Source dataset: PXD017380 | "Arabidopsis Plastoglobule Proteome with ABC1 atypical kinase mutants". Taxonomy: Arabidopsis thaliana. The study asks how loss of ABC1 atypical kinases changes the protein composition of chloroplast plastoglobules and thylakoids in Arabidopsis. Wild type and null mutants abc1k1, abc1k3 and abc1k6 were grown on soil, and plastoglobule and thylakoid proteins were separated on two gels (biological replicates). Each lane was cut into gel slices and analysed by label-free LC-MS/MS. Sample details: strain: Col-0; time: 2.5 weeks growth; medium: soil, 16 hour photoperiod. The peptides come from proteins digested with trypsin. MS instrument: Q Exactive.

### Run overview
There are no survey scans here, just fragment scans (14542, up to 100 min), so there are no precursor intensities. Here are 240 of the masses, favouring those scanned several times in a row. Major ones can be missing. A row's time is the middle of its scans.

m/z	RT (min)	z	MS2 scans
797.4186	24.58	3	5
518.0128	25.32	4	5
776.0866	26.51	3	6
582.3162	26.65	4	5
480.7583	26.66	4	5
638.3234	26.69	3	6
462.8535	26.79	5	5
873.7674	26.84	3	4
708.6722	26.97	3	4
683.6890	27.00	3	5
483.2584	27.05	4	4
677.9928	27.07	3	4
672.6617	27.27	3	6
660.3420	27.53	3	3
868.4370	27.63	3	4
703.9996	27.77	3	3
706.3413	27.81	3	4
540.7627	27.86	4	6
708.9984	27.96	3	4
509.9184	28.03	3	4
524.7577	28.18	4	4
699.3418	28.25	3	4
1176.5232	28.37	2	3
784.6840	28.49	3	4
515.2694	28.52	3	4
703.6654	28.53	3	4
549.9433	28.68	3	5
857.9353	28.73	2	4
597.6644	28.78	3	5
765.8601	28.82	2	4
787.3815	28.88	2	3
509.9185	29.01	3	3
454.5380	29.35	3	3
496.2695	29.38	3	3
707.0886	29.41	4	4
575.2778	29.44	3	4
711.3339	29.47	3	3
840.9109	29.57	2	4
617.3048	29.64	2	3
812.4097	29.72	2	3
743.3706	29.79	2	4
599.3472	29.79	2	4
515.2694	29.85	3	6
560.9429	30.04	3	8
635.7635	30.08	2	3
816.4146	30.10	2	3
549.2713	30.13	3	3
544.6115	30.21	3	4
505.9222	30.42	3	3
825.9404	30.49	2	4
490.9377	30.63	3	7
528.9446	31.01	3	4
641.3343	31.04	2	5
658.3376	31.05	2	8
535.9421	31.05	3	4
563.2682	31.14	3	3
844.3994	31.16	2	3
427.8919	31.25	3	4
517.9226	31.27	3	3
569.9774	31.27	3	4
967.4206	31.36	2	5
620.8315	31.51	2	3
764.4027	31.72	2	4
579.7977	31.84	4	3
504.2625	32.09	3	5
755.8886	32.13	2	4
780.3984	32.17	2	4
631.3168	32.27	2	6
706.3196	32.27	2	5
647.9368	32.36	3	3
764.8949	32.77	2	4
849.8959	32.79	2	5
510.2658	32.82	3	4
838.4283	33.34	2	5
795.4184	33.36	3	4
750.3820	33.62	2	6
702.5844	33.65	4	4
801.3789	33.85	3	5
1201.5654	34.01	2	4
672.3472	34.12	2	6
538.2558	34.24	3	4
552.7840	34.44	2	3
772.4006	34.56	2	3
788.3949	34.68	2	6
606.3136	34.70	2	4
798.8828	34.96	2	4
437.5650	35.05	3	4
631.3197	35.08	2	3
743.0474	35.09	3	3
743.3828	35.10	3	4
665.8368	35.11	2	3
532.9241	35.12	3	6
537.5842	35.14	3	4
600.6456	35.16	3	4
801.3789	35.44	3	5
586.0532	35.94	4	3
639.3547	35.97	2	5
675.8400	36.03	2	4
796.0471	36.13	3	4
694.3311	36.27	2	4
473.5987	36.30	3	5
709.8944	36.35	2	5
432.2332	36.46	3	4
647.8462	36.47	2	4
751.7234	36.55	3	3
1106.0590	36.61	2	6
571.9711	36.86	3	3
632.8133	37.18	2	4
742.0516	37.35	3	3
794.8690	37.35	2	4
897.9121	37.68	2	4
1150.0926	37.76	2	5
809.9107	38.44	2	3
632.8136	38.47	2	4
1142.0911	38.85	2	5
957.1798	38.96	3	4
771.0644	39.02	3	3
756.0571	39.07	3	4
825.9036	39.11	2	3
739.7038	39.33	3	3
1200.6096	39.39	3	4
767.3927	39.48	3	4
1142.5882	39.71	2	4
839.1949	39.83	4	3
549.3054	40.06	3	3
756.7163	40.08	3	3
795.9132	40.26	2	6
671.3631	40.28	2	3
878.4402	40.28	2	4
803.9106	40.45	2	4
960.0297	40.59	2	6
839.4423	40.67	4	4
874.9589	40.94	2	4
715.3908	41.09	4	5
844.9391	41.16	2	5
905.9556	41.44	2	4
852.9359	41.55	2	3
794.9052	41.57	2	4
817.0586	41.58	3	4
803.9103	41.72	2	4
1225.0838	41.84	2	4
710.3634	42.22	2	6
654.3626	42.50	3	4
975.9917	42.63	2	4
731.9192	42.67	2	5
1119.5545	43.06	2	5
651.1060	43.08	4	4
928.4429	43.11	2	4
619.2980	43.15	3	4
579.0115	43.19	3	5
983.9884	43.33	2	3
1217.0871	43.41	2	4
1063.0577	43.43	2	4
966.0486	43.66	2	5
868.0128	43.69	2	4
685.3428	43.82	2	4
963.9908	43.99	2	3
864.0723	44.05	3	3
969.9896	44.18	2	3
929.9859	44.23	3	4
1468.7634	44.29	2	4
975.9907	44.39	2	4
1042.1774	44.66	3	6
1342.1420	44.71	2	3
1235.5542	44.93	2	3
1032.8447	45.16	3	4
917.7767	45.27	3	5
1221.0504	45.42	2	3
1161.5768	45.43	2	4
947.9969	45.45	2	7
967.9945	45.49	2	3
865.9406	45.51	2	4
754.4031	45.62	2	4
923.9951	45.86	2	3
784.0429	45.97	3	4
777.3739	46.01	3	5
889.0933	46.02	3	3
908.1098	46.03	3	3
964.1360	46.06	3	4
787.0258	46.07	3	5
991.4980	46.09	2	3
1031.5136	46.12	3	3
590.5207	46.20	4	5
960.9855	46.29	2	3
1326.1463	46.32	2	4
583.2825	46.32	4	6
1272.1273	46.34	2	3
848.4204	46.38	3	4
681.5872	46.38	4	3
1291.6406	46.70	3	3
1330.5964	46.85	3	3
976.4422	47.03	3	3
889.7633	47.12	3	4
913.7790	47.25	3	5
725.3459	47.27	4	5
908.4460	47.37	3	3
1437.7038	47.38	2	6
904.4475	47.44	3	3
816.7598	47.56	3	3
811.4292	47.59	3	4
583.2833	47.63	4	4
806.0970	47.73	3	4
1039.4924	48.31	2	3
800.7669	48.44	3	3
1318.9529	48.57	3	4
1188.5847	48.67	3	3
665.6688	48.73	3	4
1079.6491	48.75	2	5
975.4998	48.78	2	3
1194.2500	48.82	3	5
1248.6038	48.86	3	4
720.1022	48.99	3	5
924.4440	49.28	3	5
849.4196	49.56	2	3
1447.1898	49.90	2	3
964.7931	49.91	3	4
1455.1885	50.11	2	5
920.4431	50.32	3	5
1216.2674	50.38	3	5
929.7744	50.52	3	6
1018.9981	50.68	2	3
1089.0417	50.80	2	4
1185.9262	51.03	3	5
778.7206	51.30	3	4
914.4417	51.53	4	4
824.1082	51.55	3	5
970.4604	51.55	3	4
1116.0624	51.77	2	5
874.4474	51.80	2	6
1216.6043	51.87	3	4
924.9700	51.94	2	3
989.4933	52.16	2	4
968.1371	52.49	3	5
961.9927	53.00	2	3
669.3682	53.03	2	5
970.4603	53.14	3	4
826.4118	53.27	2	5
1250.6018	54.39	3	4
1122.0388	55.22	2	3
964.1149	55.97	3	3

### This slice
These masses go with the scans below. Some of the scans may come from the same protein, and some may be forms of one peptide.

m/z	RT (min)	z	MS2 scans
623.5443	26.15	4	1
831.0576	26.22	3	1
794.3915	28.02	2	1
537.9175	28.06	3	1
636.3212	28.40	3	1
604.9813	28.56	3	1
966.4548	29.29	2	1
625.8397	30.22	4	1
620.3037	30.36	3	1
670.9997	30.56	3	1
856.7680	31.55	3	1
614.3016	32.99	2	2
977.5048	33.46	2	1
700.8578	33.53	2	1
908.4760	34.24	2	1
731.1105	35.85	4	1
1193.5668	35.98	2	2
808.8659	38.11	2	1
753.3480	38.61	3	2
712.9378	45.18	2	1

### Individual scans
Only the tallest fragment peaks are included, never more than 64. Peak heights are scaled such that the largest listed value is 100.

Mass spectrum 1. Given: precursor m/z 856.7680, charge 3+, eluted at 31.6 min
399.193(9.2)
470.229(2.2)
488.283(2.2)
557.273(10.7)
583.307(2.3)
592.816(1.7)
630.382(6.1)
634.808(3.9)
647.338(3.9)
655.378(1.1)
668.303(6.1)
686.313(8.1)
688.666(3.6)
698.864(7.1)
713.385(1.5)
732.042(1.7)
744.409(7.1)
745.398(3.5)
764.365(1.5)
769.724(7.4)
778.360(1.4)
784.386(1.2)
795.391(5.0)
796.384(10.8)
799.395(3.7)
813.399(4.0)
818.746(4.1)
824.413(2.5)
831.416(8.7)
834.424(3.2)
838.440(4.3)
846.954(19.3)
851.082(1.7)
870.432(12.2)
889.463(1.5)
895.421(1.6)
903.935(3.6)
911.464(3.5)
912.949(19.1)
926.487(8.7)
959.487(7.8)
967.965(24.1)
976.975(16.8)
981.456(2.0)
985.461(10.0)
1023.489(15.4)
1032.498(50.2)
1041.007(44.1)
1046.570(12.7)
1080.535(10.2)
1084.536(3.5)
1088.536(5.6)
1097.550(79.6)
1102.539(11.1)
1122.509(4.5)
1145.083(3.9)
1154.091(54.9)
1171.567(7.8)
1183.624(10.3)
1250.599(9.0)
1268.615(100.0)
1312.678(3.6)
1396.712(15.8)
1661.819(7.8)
Interpreted peaks:
- y3 +HDK, 399.193
- y4 +A, 470.229
- y5 +S, 557.273
- y6 +E, 686.313
- y7 +I, 799.395
- y8 +A, 870.432
- y9 +D, 985.461
- y10 +V, 1084.536
- y11 +S, 1171.567
- y12 +P, 1268.615
- y12^2+, 634.808
- y13 +K, 1396.712
- y13^2+, 698.864
- y16 +AGH, 1661.819
- y16^2+, 831.416
- y17^2+ +Y, 912.949
- y18^2+ +Q, 976.975
- y19^2+ +Q, 1041.007
- y20^2+ +I, 1097.550
- b4, 488.283
- b6 +QQ, 744.409
- b21^2+, 1154.091
- y6-H2O, 668.303
- y12-H2O, 1250.599
- y17-H2O^2+, 903.935
- y18-H2O^2+, 967.965
- y19-NH3^2+, 1032.498
- y20-H2O^2+, 1088.536
- b7-H2O, 889.463
- b21-H2O^2+, 1145.083
- parent-NH3^3+, 851.082
- internal-PSVDAI, 583.307
Assignment: NFLIQQYAGHKPSVDAIESAHDK [near certain, 99%]

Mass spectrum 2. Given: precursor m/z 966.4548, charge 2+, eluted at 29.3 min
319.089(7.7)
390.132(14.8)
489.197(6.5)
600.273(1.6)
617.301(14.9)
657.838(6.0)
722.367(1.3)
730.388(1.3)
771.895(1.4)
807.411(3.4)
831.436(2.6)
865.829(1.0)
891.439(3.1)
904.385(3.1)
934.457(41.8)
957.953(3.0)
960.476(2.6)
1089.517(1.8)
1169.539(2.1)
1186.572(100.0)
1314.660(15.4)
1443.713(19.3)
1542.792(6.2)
Interpreted peaks:
- y6, 617.301
- y7 +I, 730.388
- y8 +T, 831.436
- y9 +E, 960.476
- y10 +E, 1089.517
- y11 +P, 1186.572
- y12 +K, 1314.660
- y12^2+, 657.838
- y13 +E, 1443.713
- y13^2+, 722.367
- y14 +V, 1542.792
- y14^2+, 771.895
- y15^2+ +A, 807.411
- b3 +[+42.0106]-M[+15.9949]EA, 390.132
- b4 +V, 489.197
- y6-NH3, 600.273
- y11-NH3, 1169.539
- parent-CH4SO^2+, 934.457
- parent-NH3^2+, 957.953
Assignment: [+42.0106]-M[+15.9949]EAVEKPEETIPGNSSR [near certain, 99%]

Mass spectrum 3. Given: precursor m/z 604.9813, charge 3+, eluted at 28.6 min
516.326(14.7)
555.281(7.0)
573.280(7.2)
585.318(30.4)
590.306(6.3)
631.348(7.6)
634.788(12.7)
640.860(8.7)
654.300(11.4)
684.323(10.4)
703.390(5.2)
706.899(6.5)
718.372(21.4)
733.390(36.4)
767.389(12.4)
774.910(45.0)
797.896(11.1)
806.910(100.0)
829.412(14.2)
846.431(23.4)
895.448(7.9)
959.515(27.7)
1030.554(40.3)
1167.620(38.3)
Interpreted peaks:
- y6, 631.348
- y7 +S, 718.372
- y8 +Q, 846.431
- y9 +I, 959.515
- y10 +A, 1030.554
- y11 +H, 1167.620
- y14^2+ +GQI, 733.390
- y15^2+ +M[+15.9949], 806.910
- y8-NH3, 829.412
- y15-CH4SO^2+, 774.910
- y15-H2O^2+, 797.896
Assignment: TVM[+15.9949]GQIHAIQSDGNVVK [near certain, 99%]

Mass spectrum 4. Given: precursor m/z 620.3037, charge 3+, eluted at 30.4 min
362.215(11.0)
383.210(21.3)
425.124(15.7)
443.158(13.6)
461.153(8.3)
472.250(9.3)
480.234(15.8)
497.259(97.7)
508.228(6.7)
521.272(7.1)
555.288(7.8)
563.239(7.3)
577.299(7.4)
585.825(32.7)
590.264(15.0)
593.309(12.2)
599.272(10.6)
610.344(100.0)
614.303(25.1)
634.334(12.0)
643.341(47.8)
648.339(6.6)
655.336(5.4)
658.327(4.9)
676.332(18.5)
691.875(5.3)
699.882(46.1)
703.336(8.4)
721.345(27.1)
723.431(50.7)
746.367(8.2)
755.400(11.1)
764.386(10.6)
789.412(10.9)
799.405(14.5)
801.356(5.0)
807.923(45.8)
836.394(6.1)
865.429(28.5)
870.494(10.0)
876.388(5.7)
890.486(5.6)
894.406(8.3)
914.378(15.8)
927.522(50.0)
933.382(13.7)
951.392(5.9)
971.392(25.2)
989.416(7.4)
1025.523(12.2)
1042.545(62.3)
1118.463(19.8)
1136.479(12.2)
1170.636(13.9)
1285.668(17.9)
Interpreted peaks:
- y3 +HAR, 383.210
- y4 +N, 497.259
- y5 +I, 610.344
- y6 +L, 723.431
- y6^2+, 362.215
- y7 +F, 870.494
- y8 +G, 927.522
- y9 +D, 1042.545
- y10 +K, 1170.636
- y10^2+, 585.825
- y11 +D, 1285.668
- y11^2+, 643.341
- y12^2+ +I, 699.882
- y13^2+ +E, 764.386
- y14^2+ +S, 807.923
- y15^2+ +D, 865.429
- b4, 461.153
- b9, 989.416
- b10 +F, 1136.479
- y4-NH3, 480.234
- y5-NH3, 593.309
- y9-NH3, 1025.523
- y10-NH3^2+, 577.299
- y11-H2O^2+, 634.334
- y13-H2O^2+, 755.400
- y14-NH3^2+, 799.405
- b8-H2O, 914.378
- b9-H2O, 971.392
- b10-H2O, 1118.463
- parent-H2O^3+, 614.303
Assignment: EDSEIDKDGFLINHAR [near certain, 99%]

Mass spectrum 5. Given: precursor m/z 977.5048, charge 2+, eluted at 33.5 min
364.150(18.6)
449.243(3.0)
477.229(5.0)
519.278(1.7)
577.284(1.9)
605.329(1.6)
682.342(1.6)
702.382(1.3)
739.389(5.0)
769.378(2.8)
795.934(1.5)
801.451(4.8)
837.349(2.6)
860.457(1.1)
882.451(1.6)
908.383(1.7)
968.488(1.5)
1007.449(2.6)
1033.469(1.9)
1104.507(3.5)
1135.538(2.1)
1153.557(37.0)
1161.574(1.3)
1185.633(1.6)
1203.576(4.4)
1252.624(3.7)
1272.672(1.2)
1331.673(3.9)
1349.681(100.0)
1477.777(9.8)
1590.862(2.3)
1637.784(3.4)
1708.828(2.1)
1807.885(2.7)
Interpreted peaks:
- y5, 519.278
- y6 +Y, 682.342
- y7 +S, 769.378
- y8 +L, 882.451
- y10 +PC[+71.0371], 1153.557
- y10^2+, 577.284
- y11 +V, 1252.624
- y12 +P, 1349.681
- y13 +K, 1477.777
- y13^2+, 739.389
- y14 +L, 1590.862
- y14^2+, 795.934
- y15^2+ +E, 860.457
- b3 +YAE, 364.150
- b4 +L, 477.229
- b5 +K, 605.329
- b6 +P, 702.382
- b7 +V, 801.451
- b10 +PC[+71.0371]L, 1185.633
- b11 +S, 1272.672
- b14 +YSD, 1637.784
- b15 +A, 1708.828
- b16 +V, 1807.885
- y10-H2O, 1135.538
- y12-H2O, 1331.673
- a4, 449.243
- parent-H2O^2+, 968.488
Assignment: YAELKPVPC[+71.0371]LSYSDAVK [likely, 75%] / other [long shot, 25%]

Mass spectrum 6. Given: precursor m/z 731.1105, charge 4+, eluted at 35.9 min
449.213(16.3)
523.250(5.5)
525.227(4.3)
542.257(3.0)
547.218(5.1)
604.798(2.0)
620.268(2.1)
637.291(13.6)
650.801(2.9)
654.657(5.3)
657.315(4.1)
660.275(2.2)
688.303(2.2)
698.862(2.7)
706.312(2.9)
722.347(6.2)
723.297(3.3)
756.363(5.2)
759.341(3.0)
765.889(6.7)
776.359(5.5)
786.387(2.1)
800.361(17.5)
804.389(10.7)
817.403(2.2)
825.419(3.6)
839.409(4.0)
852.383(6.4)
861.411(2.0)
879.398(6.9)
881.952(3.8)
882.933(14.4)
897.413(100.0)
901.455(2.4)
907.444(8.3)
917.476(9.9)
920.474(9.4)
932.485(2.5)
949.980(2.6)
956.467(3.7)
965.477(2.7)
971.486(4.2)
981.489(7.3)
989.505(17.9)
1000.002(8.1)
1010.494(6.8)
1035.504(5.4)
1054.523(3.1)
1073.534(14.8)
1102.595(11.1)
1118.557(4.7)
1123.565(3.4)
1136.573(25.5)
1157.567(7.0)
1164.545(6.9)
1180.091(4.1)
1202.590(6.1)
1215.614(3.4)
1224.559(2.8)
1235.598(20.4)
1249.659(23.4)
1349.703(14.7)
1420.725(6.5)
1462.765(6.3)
Interpreted peaks:
- y5, 523.250
- y6 +N, 637.291
- y7 +Y, 800.361
- y8 +P, 897.413
- y8^2+, 449.213
- y9 +L, 1010.494
- y10 +F, 1157.567
- y16^2+, 907.444
- y17^2+ +K, 971.486
- y18^2+ +G, 1000.002
- y19^2+ +F, 1073.534
- y21^2+ +NV, 1180.091
- y22^2+ +A, 1215.614
- b8, 776.359
- b16^2+, 825.419
- b17^2+ +D, 882.933
- b18^2+ +F, 956.467
- y6-NH3, 620.268
- y8-H2O, 879.398
- b15-H2O^2+, 765.889
- internal-PYNGD, 547.218
Assignment: AYGEAANVFGKPKTNTDFLPYNGDGFK [near certain, 99%]

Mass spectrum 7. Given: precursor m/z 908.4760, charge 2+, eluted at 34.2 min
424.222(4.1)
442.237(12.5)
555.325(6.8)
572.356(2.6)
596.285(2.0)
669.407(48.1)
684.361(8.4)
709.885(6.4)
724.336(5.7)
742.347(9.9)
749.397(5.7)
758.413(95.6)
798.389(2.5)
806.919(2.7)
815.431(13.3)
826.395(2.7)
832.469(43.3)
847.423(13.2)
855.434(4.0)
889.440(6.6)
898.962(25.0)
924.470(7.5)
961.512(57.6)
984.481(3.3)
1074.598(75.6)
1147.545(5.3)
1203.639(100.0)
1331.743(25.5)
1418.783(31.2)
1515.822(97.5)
Interpreted peaks:
- y5, 572.356
- y6 +P, 669.407
- y7 +Y, 832.469
- y8 +E, 961.512
- y9 +I, 1074.598
- y10 +E, 1203.639
- y11 +K, 1331.743
- y12 +S, 1418.783
- y12^2+, 709.885
- y13 +P, 1515.822
- y13^2+, 758.413
- y14^2+ +N, 815.431
- b6, 742.347
- b7 +I, 855.434
- b8 +E, 984.481
- b9 +Y, 1147.545
- y5-NH3, 555.325
- y14-NH3^2+, 806.919
- b5-NH3, 596.285
- b6-H2O, 724.336
- internal-PSKEIE, 684.361
Assignment: WNPSKEIEYPGQVLR [near certain, 99%]

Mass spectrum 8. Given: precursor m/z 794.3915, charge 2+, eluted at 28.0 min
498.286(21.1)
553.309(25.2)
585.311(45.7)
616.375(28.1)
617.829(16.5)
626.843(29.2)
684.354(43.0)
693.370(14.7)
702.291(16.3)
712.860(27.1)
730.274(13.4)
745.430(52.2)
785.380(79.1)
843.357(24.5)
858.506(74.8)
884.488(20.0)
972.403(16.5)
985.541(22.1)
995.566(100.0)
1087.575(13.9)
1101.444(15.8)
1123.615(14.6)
Interpreted peaks:
- y5, 616.375
- y6 +E, 745.430
- y7 +L, 858.506
- y8 +H, 995.566
- y8^2+, 498.286
- y9 +Q, 1123.615
- y10^2+ +E, 626.843
- y11^2+ +D, 684.354
- y12^2+ +G, 712.860
- b6, 730.274
- b7 +L, 843.357
- b8 +E, 972.403
- b9 +E, 1101.444
- y9-H2O^2+, 553.309
- y10-H2O^2+, 617.829
- parent-H2O^2+, 785.380
Assignment: YGDEQHLEEALKR [near certain, 99%]

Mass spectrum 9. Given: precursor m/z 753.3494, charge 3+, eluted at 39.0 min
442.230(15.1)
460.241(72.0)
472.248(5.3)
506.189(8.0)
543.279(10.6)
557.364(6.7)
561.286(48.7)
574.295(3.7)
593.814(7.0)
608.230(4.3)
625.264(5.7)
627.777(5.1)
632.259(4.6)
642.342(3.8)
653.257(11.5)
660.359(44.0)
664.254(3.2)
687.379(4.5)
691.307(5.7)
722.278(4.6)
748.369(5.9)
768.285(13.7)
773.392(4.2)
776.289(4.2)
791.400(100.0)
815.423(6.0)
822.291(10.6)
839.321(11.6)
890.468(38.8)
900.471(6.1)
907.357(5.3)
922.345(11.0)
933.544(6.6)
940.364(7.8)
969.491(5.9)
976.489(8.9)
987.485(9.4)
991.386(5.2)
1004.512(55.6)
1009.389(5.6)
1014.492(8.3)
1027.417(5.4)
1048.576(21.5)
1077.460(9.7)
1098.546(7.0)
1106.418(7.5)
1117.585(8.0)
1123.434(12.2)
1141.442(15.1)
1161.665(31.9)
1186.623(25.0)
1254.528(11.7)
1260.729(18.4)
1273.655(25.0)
Interpreted peaks:
- y4, 460.241
- y5 +T, 561.286
- y6 +V, 660.359
- y7 +M, 791.400
- y8 +V, 890.468
- y9 +N, 1004.512
- y10 +L, 1117.585
- b4, 506.189
- b5 +F, 653.257
- b6 +D, 768.285
- b7 +A, 839.321
- b8 +T, 940.364
- b9 +S, 1027.417
- b10 +N, 1141.442
- b11 +L, 1254.528
- y4-H2O, 442.230
- y5-H2O, 543.279
- y6-H2O, 642.342
- y7-H2O, 773.392
- y9-NH3, 987.485
- b7-NH3, 822.291
- b8-H2O, 922.345
- b9-H2O, 1009.389
- b10-H2O, 1123.434
- a5, 625.264
Assignment: FEDNFDATSNLNVMVTPTDK [near certain, 99%]

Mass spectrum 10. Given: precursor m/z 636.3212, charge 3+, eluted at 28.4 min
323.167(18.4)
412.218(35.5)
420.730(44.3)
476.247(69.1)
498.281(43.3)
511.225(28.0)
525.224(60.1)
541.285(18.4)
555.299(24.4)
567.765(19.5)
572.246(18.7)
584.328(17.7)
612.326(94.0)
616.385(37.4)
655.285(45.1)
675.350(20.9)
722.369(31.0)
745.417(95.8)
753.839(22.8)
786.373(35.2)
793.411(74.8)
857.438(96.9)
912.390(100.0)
Against scan 8, this peptide measures about 319.17 Da heavier. Recurring here: scan 8's y5, y6 and y8^2+.
Interpreted peaks:
- y5, 616.385
- y6 +E, 745.417
- y8^2+ +HL, 498.281
- b5, 655.285
- b7 +EQ, 912.390
- b8^2+ +H, 525.224
- y11-H2O^2+, 675.350
Assignment: YRYGDEQHLEEALKR [very likely, 90%]

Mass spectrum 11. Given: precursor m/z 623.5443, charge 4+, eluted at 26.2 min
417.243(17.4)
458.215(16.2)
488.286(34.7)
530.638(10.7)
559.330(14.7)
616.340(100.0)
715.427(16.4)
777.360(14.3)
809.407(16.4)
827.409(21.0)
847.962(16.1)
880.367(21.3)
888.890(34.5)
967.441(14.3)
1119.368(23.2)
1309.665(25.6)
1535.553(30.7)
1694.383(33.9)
Interpreted peaks:
- y3 +IER, 417.243
- y4 +A, 488.286
- y5 +A, 559.330
- y6 +G, 616.340
- y7 +V, 715.427
- b18^2+, 888.890
- b18-NH3^2+, 880.367
Assignment: ANEGNNVDTGHHGEVTSGVGAAIER [toss-up, 60%] / other [toss-up, 40%]

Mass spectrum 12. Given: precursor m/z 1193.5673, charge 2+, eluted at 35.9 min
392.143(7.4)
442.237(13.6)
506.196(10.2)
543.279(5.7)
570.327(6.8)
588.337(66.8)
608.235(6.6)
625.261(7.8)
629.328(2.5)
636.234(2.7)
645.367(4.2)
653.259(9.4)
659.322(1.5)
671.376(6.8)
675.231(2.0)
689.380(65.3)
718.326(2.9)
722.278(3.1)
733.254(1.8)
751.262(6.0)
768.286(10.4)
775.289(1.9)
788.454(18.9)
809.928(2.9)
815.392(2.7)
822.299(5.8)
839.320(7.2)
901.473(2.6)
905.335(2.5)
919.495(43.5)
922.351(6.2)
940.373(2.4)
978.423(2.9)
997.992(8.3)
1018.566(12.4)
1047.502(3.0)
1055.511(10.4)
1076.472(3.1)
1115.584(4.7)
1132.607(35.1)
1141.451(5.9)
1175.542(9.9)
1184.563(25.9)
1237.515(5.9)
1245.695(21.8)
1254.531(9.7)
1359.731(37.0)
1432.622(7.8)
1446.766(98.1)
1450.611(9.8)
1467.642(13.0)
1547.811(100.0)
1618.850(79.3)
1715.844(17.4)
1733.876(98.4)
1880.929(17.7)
Compared with scan 9, this peptide measures about 128.09 Da heavier. Recurring here: scan 9's b4, b5, b6, b7, b8, b10 and b11. Shifted by that mass: that scan's y4 to 588.337 (y5 here), y5 to 689.380 (y6 here), y6 to 788.454 (y7 here), y7 to 919.495 (y8 here), y8 to 1018.566 (y9 here).
Interpreted peaks:
- y5, 588.337
- y6 +T, 689.380
- y7 +V, 788.454
- y8 +M, 919.495
- y9 +V, 1018.566
- y10 +N, 1132.607
- y11 +L, 1245.695
- y12 +N, 1359.731
- y13 +S, 1446.766
- y14 +T, 1547.811
- y15 +A, 1618.850
- y15^2+, 809.928
- y16 +D, 1733.876
- y17 +F, 1880.929
- y18^2+ +N, 997.992
- y19^2+ +D, 1055.511
- b3 +FED, 392.143
- b4 +N, 506.196
- b5 +F, 653.259
- b6 +D, 768.286
- b7 +A, 839.320
- b8 +T, 940.373
- b10 +SN, 1141.451
- b11 +L, 1254.531
- b13 +NV, 1467.642
- y5-H2O, 570.327
- y6-H2O, 671.376
- y8-H2O, 901.473
- y10-NH3, 1115.584
- b5-NH3, 636.234
- b6-NH3, 751.262
- b7-NH3, 822.299
- b8-H2O, 922.351
- b11-NH3, 1237.515
- b13-NH3, 1450.611
- a5, 625.261
- parent-H2O^2+, 1184.563
Assignment: FEDNFDATSNLNVMVTPTDKK [near certain, 99%]

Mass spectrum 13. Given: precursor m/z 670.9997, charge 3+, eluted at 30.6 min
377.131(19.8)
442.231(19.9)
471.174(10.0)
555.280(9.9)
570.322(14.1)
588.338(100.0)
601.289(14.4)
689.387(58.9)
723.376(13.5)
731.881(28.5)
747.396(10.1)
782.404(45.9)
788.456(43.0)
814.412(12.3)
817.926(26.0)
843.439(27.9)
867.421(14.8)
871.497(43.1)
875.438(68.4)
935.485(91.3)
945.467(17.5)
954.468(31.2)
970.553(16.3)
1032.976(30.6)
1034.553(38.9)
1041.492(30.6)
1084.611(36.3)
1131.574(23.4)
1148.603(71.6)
Relative to scan 12, this peptide measures about 375.14 Da lighter. Shared peaks include scan 12's y5, y6 and y7.
Interpreted peaks:
- y5, 588.338
- y6 +T, 689.387
- y7 +V, 788.456
- y8 +M[+15.9949], 935.485
- y9 +V, 1034.553
- y10 +N, 1148.603
- y13^2+ +SNL, 731.881
- y14^2+ +T, 782.404
- y15^2+ +A, 817.926
- y16^2+ +D, 875.438
- y5-H2O, 570.322
- y9-CH4SO, 970.553
- y10-NH3, 1131.574
- y13-NH3^2+, 723.376
- y16-CH4SO^2+, 843.439
- internal-PTDK, 442.231
Assignment: NFDATSNLNVM[+15.9949]VTPTDKK [near certain, 99%]

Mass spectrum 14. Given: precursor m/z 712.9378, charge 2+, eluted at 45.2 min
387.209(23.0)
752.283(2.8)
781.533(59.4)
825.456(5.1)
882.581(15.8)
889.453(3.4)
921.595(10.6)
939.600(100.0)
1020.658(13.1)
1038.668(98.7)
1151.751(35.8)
Interpreted peaks:
- y7, 781.533
- y8 +T, 882.581
- y9 +G, 939.600
- y10 +V, 1038.668
- y11 +I, 1151.751
- b3 +SWI, 387.209
- y9-H2O, 921.595
- y10-H2O, 1020.658
Assignment: SWIVGTPLGIIIR [very likely, 90%]

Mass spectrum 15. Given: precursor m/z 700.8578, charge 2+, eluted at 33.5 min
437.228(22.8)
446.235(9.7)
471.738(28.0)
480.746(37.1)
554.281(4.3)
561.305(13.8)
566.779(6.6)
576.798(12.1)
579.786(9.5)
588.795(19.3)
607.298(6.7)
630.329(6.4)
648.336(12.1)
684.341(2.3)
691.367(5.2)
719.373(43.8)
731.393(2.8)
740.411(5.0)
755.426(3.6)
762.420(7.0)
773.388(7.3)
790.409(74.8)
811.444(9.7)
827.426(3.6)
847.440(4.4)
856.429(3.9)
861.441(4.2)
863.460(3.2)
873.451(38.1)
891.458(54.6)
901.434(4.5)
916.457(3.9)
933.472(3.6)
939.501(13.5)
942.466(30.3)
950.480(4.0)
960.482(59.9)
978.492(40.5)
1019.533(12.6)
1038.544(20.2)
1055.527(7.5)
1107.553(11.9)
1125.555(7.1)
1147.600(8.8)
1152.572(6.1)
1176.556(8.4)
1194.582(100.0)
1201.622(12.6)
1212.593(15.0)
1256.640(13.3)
Interpreted peaks:
- b4, 561.305
- b5 +S, 648.336
- b6 +A, 719.373
- b7 +A, 790.409
- b8 +T, 891.458
- b8^2+, 446.235
- b9 +S, 978.492
- b10 +F, 1125.555
- b11 +S, 1212.593
- b5-H2O, 630.329
- b7-NH3, 773.388
- b8-H2O, 873.451
- b8-H2O^2+, 437.228
- b9-H2O, 960.482
- b9-H2O^2+, 480.746
- b10-H2O, 1107.553
- b10-H2O^2+, 554.281
- b11-H2O, 1194.582
- a7, 762.420
- a8, 863.460
Assignment: K[+57.0215]FVESAATSFSVA [likely, 70%] / other [long shot, 30%]

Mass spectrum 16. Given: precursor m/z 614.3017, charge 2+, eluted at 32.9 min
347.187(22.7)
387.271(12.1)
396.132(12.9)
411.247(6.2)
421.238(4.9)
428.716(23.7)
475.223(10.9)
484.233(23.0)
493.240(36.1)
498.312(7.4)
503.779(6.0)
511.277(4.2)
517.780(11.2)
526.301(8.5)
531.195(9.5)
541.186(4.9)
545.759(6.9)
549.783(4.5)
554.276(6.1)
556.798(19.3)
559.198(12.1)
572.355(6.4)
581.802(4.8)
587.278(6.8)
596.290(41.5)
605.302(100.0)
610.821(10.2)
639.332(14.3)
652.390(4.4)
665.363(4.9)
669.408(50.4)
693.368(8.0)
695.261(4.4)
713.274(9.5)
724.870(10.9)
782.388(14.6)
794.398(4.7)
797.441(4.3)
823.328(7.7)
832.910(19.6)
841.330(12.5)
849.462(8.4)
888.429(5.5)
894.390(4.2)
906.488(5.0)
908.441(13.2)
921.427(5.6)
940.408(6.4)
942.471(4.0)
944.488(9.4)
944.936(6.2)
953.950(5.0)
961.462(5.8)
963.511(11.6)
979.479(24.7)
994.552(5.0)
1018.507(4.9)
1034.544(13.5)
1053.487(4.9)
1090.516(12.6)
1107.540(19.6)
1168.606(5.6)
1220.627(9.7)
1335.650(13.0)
Compared with scan 7, the neutral mass is about 588.35 Da lighter. Shared peaks include scan 7's y5 and y6. Moved by the same mass: that scan's b8 to 396.132 (b3 here), b9 to 559.198 (b4 here).
Interpreted peaks:
- y3 +VLR, 387.271
- y5 +GQ, 572.355
- y6 +P, 669.408
- y8^2+ +E[+23.9581]Y, 493.240
- y9^2+ +I, 549.783
- b3 +EIE[+23.9581], 396.132
- b4 +Y, 559.198
- b6 +PG, 713.274
- b7 +Q, 841.330
- b8 +V, 940.408
- b9 +L, 1053.487
- y4-NH3, 498.312
- y6-NH3, 652.390
- y8-H2O^2+, 484.233
- b4-H2O, 541.186
- b6-H2O, 695.261
- b7-H2O, 823.328
- parent-H2O^2+, 605.302
Assignment: EIEYPGQVLR plus an aluminium ion in place of three protons (+23.958 Da), site not determined [very likely, 90%]

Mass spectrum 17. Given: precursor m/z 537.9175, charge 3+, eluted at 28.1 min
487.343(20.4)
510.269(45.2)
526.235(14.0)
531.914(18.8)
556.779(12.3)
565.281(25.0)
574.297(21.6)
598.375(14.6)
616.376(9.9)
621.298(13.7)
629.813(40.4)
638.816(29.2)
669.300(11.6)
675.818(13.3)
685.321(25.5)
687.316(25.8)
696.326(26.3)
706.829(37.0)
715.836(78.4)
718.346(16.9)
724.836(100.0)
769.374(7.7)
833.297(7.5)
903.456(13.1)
Against scan 8, the neutral mass is about 23.96 Da heavier. The peaks in common include that scan's y5. Shifted by that mass, divided by the ion's charge: that scan's y6 to 769.374, y8^2+ to 510.269, y10^2+ to 638.816, y11^2+ to 696.326, y12^2+ to 724.836.
Interpreted peaks:
- y4, 487.343
- y5 +E, 616.376
- y6 +E[+23.9581], 769.374
- y8^2+ +HL, 510.269
- y9^2+ +Q, 574.297
- y10^2+ +E, 638.816
- y11^2+ +D, 696.326
- y12^2+ +G, 724.836
- y5-H2O, 598.375
- y9-H2O^2+, 565.281
- y10-H2O^2+, 629.813
- y11-H2O^2+, 687.316
- y12-H2O^2+, 715.836
- parent-H2O^3+, 531.914
Assignment: YGDEQHLEEALKR + an aluminium ion in place of three protons (+23.958 Da) (site open) [very likely, 90%]

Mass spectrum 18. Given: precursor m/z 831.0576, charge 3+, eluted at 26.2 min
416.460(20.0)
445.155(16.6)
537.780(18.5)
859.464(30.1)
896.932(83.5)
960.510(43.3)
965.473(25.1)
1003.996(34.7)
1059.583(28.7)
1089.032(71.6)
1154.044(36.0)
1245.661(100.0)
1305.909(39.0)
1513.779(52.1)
Interpreted peaks:
- y9, 859.464
- y10 +T, 960.510
- y11 +V, 1059.583
- y13 +GE, 1245.661
- y18^2+, 896.932
- y22^2+, 1089.032
Assignment: ANEGNNVDTGHHGEVTSGVGAAIER [very likely, 90%]

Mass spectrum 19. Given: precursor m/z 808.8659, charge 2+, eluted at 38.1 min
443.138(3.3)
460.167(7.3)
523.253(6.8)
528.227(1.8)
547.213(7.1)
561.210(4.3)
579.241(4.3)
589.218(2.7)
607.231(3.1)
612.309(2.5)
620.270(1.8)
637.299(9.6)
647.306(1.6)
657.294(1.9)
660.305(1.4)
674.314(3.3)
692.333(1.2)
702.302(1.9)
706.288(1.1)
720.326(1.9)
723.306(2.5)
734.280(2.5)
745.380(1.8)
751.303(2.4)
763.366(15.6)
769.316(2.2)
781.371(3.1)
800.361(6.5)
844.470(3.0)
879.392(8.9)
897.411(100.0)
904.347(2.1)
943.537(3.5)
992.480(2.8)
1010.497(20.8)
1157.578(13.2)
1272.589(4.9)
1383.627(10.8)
Interpreted peaks:
- y5, 523.253
- y6 +N, 637.299
- y7 +Y, 800.361
- y8 +P, 897.411
- y9 +L, 1010.497
- y10 +F, 1157.578
- y11 +D, 1272.589
- b4, 460.167
- b5 +F, 607.231
- b6 +L, 720.326
- y6-NH3, 620.270
- y8-H2O, 879.392
- y9-H2O, 992.480
- y12-H2O, 1383.627
- b4-NH3, 443.138
- b5-H2O, 589.218
- b6-H2O, 702.302
- a5, 579.241
- internal-PYNGD, 547.213
Assignment: TNT[+27.9949]DFLPYNGDGFK [toss-up, 45%] / [+27.9949]-TNTDFLPYNGDGFK [long shot, 30%] / T[+27.9949]NTDFLPYNGDGFK [long shot, 15%]
The peaks do not settle the modification site.

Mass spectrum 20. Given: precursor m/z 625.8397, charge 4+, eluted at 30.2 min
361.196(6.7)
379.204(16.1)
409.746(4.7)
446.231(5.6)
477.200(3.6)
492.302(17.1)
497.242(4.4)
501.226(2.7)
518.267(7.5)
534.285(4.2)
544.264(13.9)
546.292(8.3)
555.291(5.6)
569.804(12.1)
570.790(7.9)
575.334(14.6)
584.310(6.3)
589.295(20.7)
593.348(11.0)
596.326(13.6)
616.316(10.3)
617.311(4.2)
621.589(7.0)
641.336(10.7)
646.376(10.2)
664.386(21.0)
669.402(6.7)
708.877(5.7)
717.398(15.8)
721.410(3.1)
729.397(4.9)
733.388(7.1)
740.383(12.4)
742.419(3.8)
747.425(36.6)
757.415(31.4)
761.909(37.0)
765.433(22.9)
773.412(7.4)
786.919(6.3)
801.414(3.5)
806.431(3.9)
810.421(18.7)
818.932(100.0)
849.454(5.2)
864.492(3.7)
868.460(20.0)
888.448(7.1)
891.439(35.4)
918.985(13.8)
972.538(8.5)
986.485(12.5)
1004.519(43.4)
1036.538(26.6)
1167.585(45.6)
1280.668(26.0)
Interpreted peaks:
- y6, 589.295
- y7 +K, 717.398
- y8 +C[+71.0371], 891.439
- y9 +I, 1004.519
- y10 +Y, 1167.585
- y11 +L, 1280.668
- y13^2+ +GK, 733.388
- y14^2+ +G, 761.909
- y15^2+ +N, 818.932
- y15^3+, 546.292
- y16^2+ +V, 868.460
- y17^2+ +T, 918.985
- b3 +HQL, 379.204
- b4 +I, 492.302
- b5 +T, 593.348
- b6 +A, 664.386
- b7 +T, 765.433
- b8 +V, 864.492
- y5-NH3, 501.226
- y15-NH3^2+, 810.421
- b3-H2O, 361.196
- b5-H2O, 575.334
- b6-H2O, 646.376
- b7-H2O, 747.425
- parent-NH3^4+, 621.589
Assignment: HQLITATVNGGKLYIC[+71.0371]KAQAGDK [very likely, 90%]

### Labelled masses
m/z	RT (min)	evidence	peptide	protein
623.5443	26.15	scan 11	ANEGNNVDTGHHGEVTSGVGAAIER (uncertain)	MJH22.6, if the peptide is right
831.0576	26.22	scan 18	ANEGNNVDTGHHGEVTSGVGAAIER	MJH22.6
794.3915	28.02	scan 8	YGDEQHLEEALKR	APE1 (A0A384KYJ2)
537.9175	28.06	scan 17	YGDEQHLEEALKR + an aluminium ion in place of three protons (+23.958 Da) (site open)	APE1 (A0A384KYJ2)
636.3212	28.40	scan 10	YRYGDEQHLEEALKR	APE1 (A0A384KYJ2)
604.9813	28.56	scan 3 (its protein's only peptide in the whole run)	TVM[+15.9949]GQIHAIQSDGNVVK	At5g50100 (rests on one peptide)
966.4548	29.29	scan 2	[+42.0106]-M[+15.9949]EAVEKPEETIPGNSSR	MJH22.6
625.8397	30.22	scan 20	HQLITATVNGGKLYIC[+71.0371]KAQAGDK	PSBP1 (or a close relative)
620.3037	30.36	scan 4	EDSEIDKDGFLINHAR	At2g17695
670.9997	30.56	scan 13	NFDATSNLNVM[+15.9949]VTPTDKK	PSBP1
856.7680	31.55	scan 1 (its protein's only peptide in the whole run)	NFLIQQYAGHKPSVDAIESAHDK	Protein CHAPERONE-LIKE PROTEIN OF POR1, chloroplastic (A0A5S9XJR6) (rests on one peptide)
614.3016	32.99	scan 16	EIEYPGQVLR, carrying an aluminium ion in place of three protons (+23.958 Da) at an undetermined site	PSBP1
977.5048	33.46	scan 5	YAELKPVPC[+71.0371]LSYSDAVK (uncertain)	APE1 (A0A384KYJ2), if the peptide is right
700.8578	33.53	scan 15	K[+57.0215]FVESAATSFSVA (uncertain)	PSBP1, if the peptide is right
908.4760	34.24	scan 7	WNPSKEIEYPGQVLR	PSBP1
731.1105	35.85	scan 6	AYGEAANVFGKPKTNTDFLPYNGDGFK	PSBP1
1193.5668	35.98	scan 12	FEDNFDATSNLNVMVTPTDKK	PSBP1
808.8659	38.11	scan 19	TNT[+27.9949]DFLPYNGDGFK (site uncertain)	PSBP1
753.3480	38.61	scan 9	FEDNFDATSNLNVMVTPTDK	PSBP1
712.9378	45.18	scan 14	SWIVGTPLGIIIR	Transmembrane protein (A0A654ERV8)

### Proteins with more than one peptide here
- Scans 2 and 18: 2 peptides of Complex I assembly factor TIMMDC1, mitochondrial (MJH22.6, Q84K84). These scans cover residues 1-17 and 170-194 of its 201 residues. Scan 11 may belong here too.
- Scans 6, 7, 9, 12, 13, 16, 19 and 20: 8 peptides of Oxygen-evolving enhancer protein 2-1, chloroplastic (PSBP1, Q42029). These scans cover residues 78-104, 111-146 and 221-243 of its 263 residues. 1 of the peptides could also come from a close relative. Scan 15 may belong here too.
- Scans 8, 10 and 17: 2 peptides of APE1 (AXX17_At5g36010, A0A384KYJ2). These scans cover residues 180-194 of its 286 residues. Scan 5 may belong here too.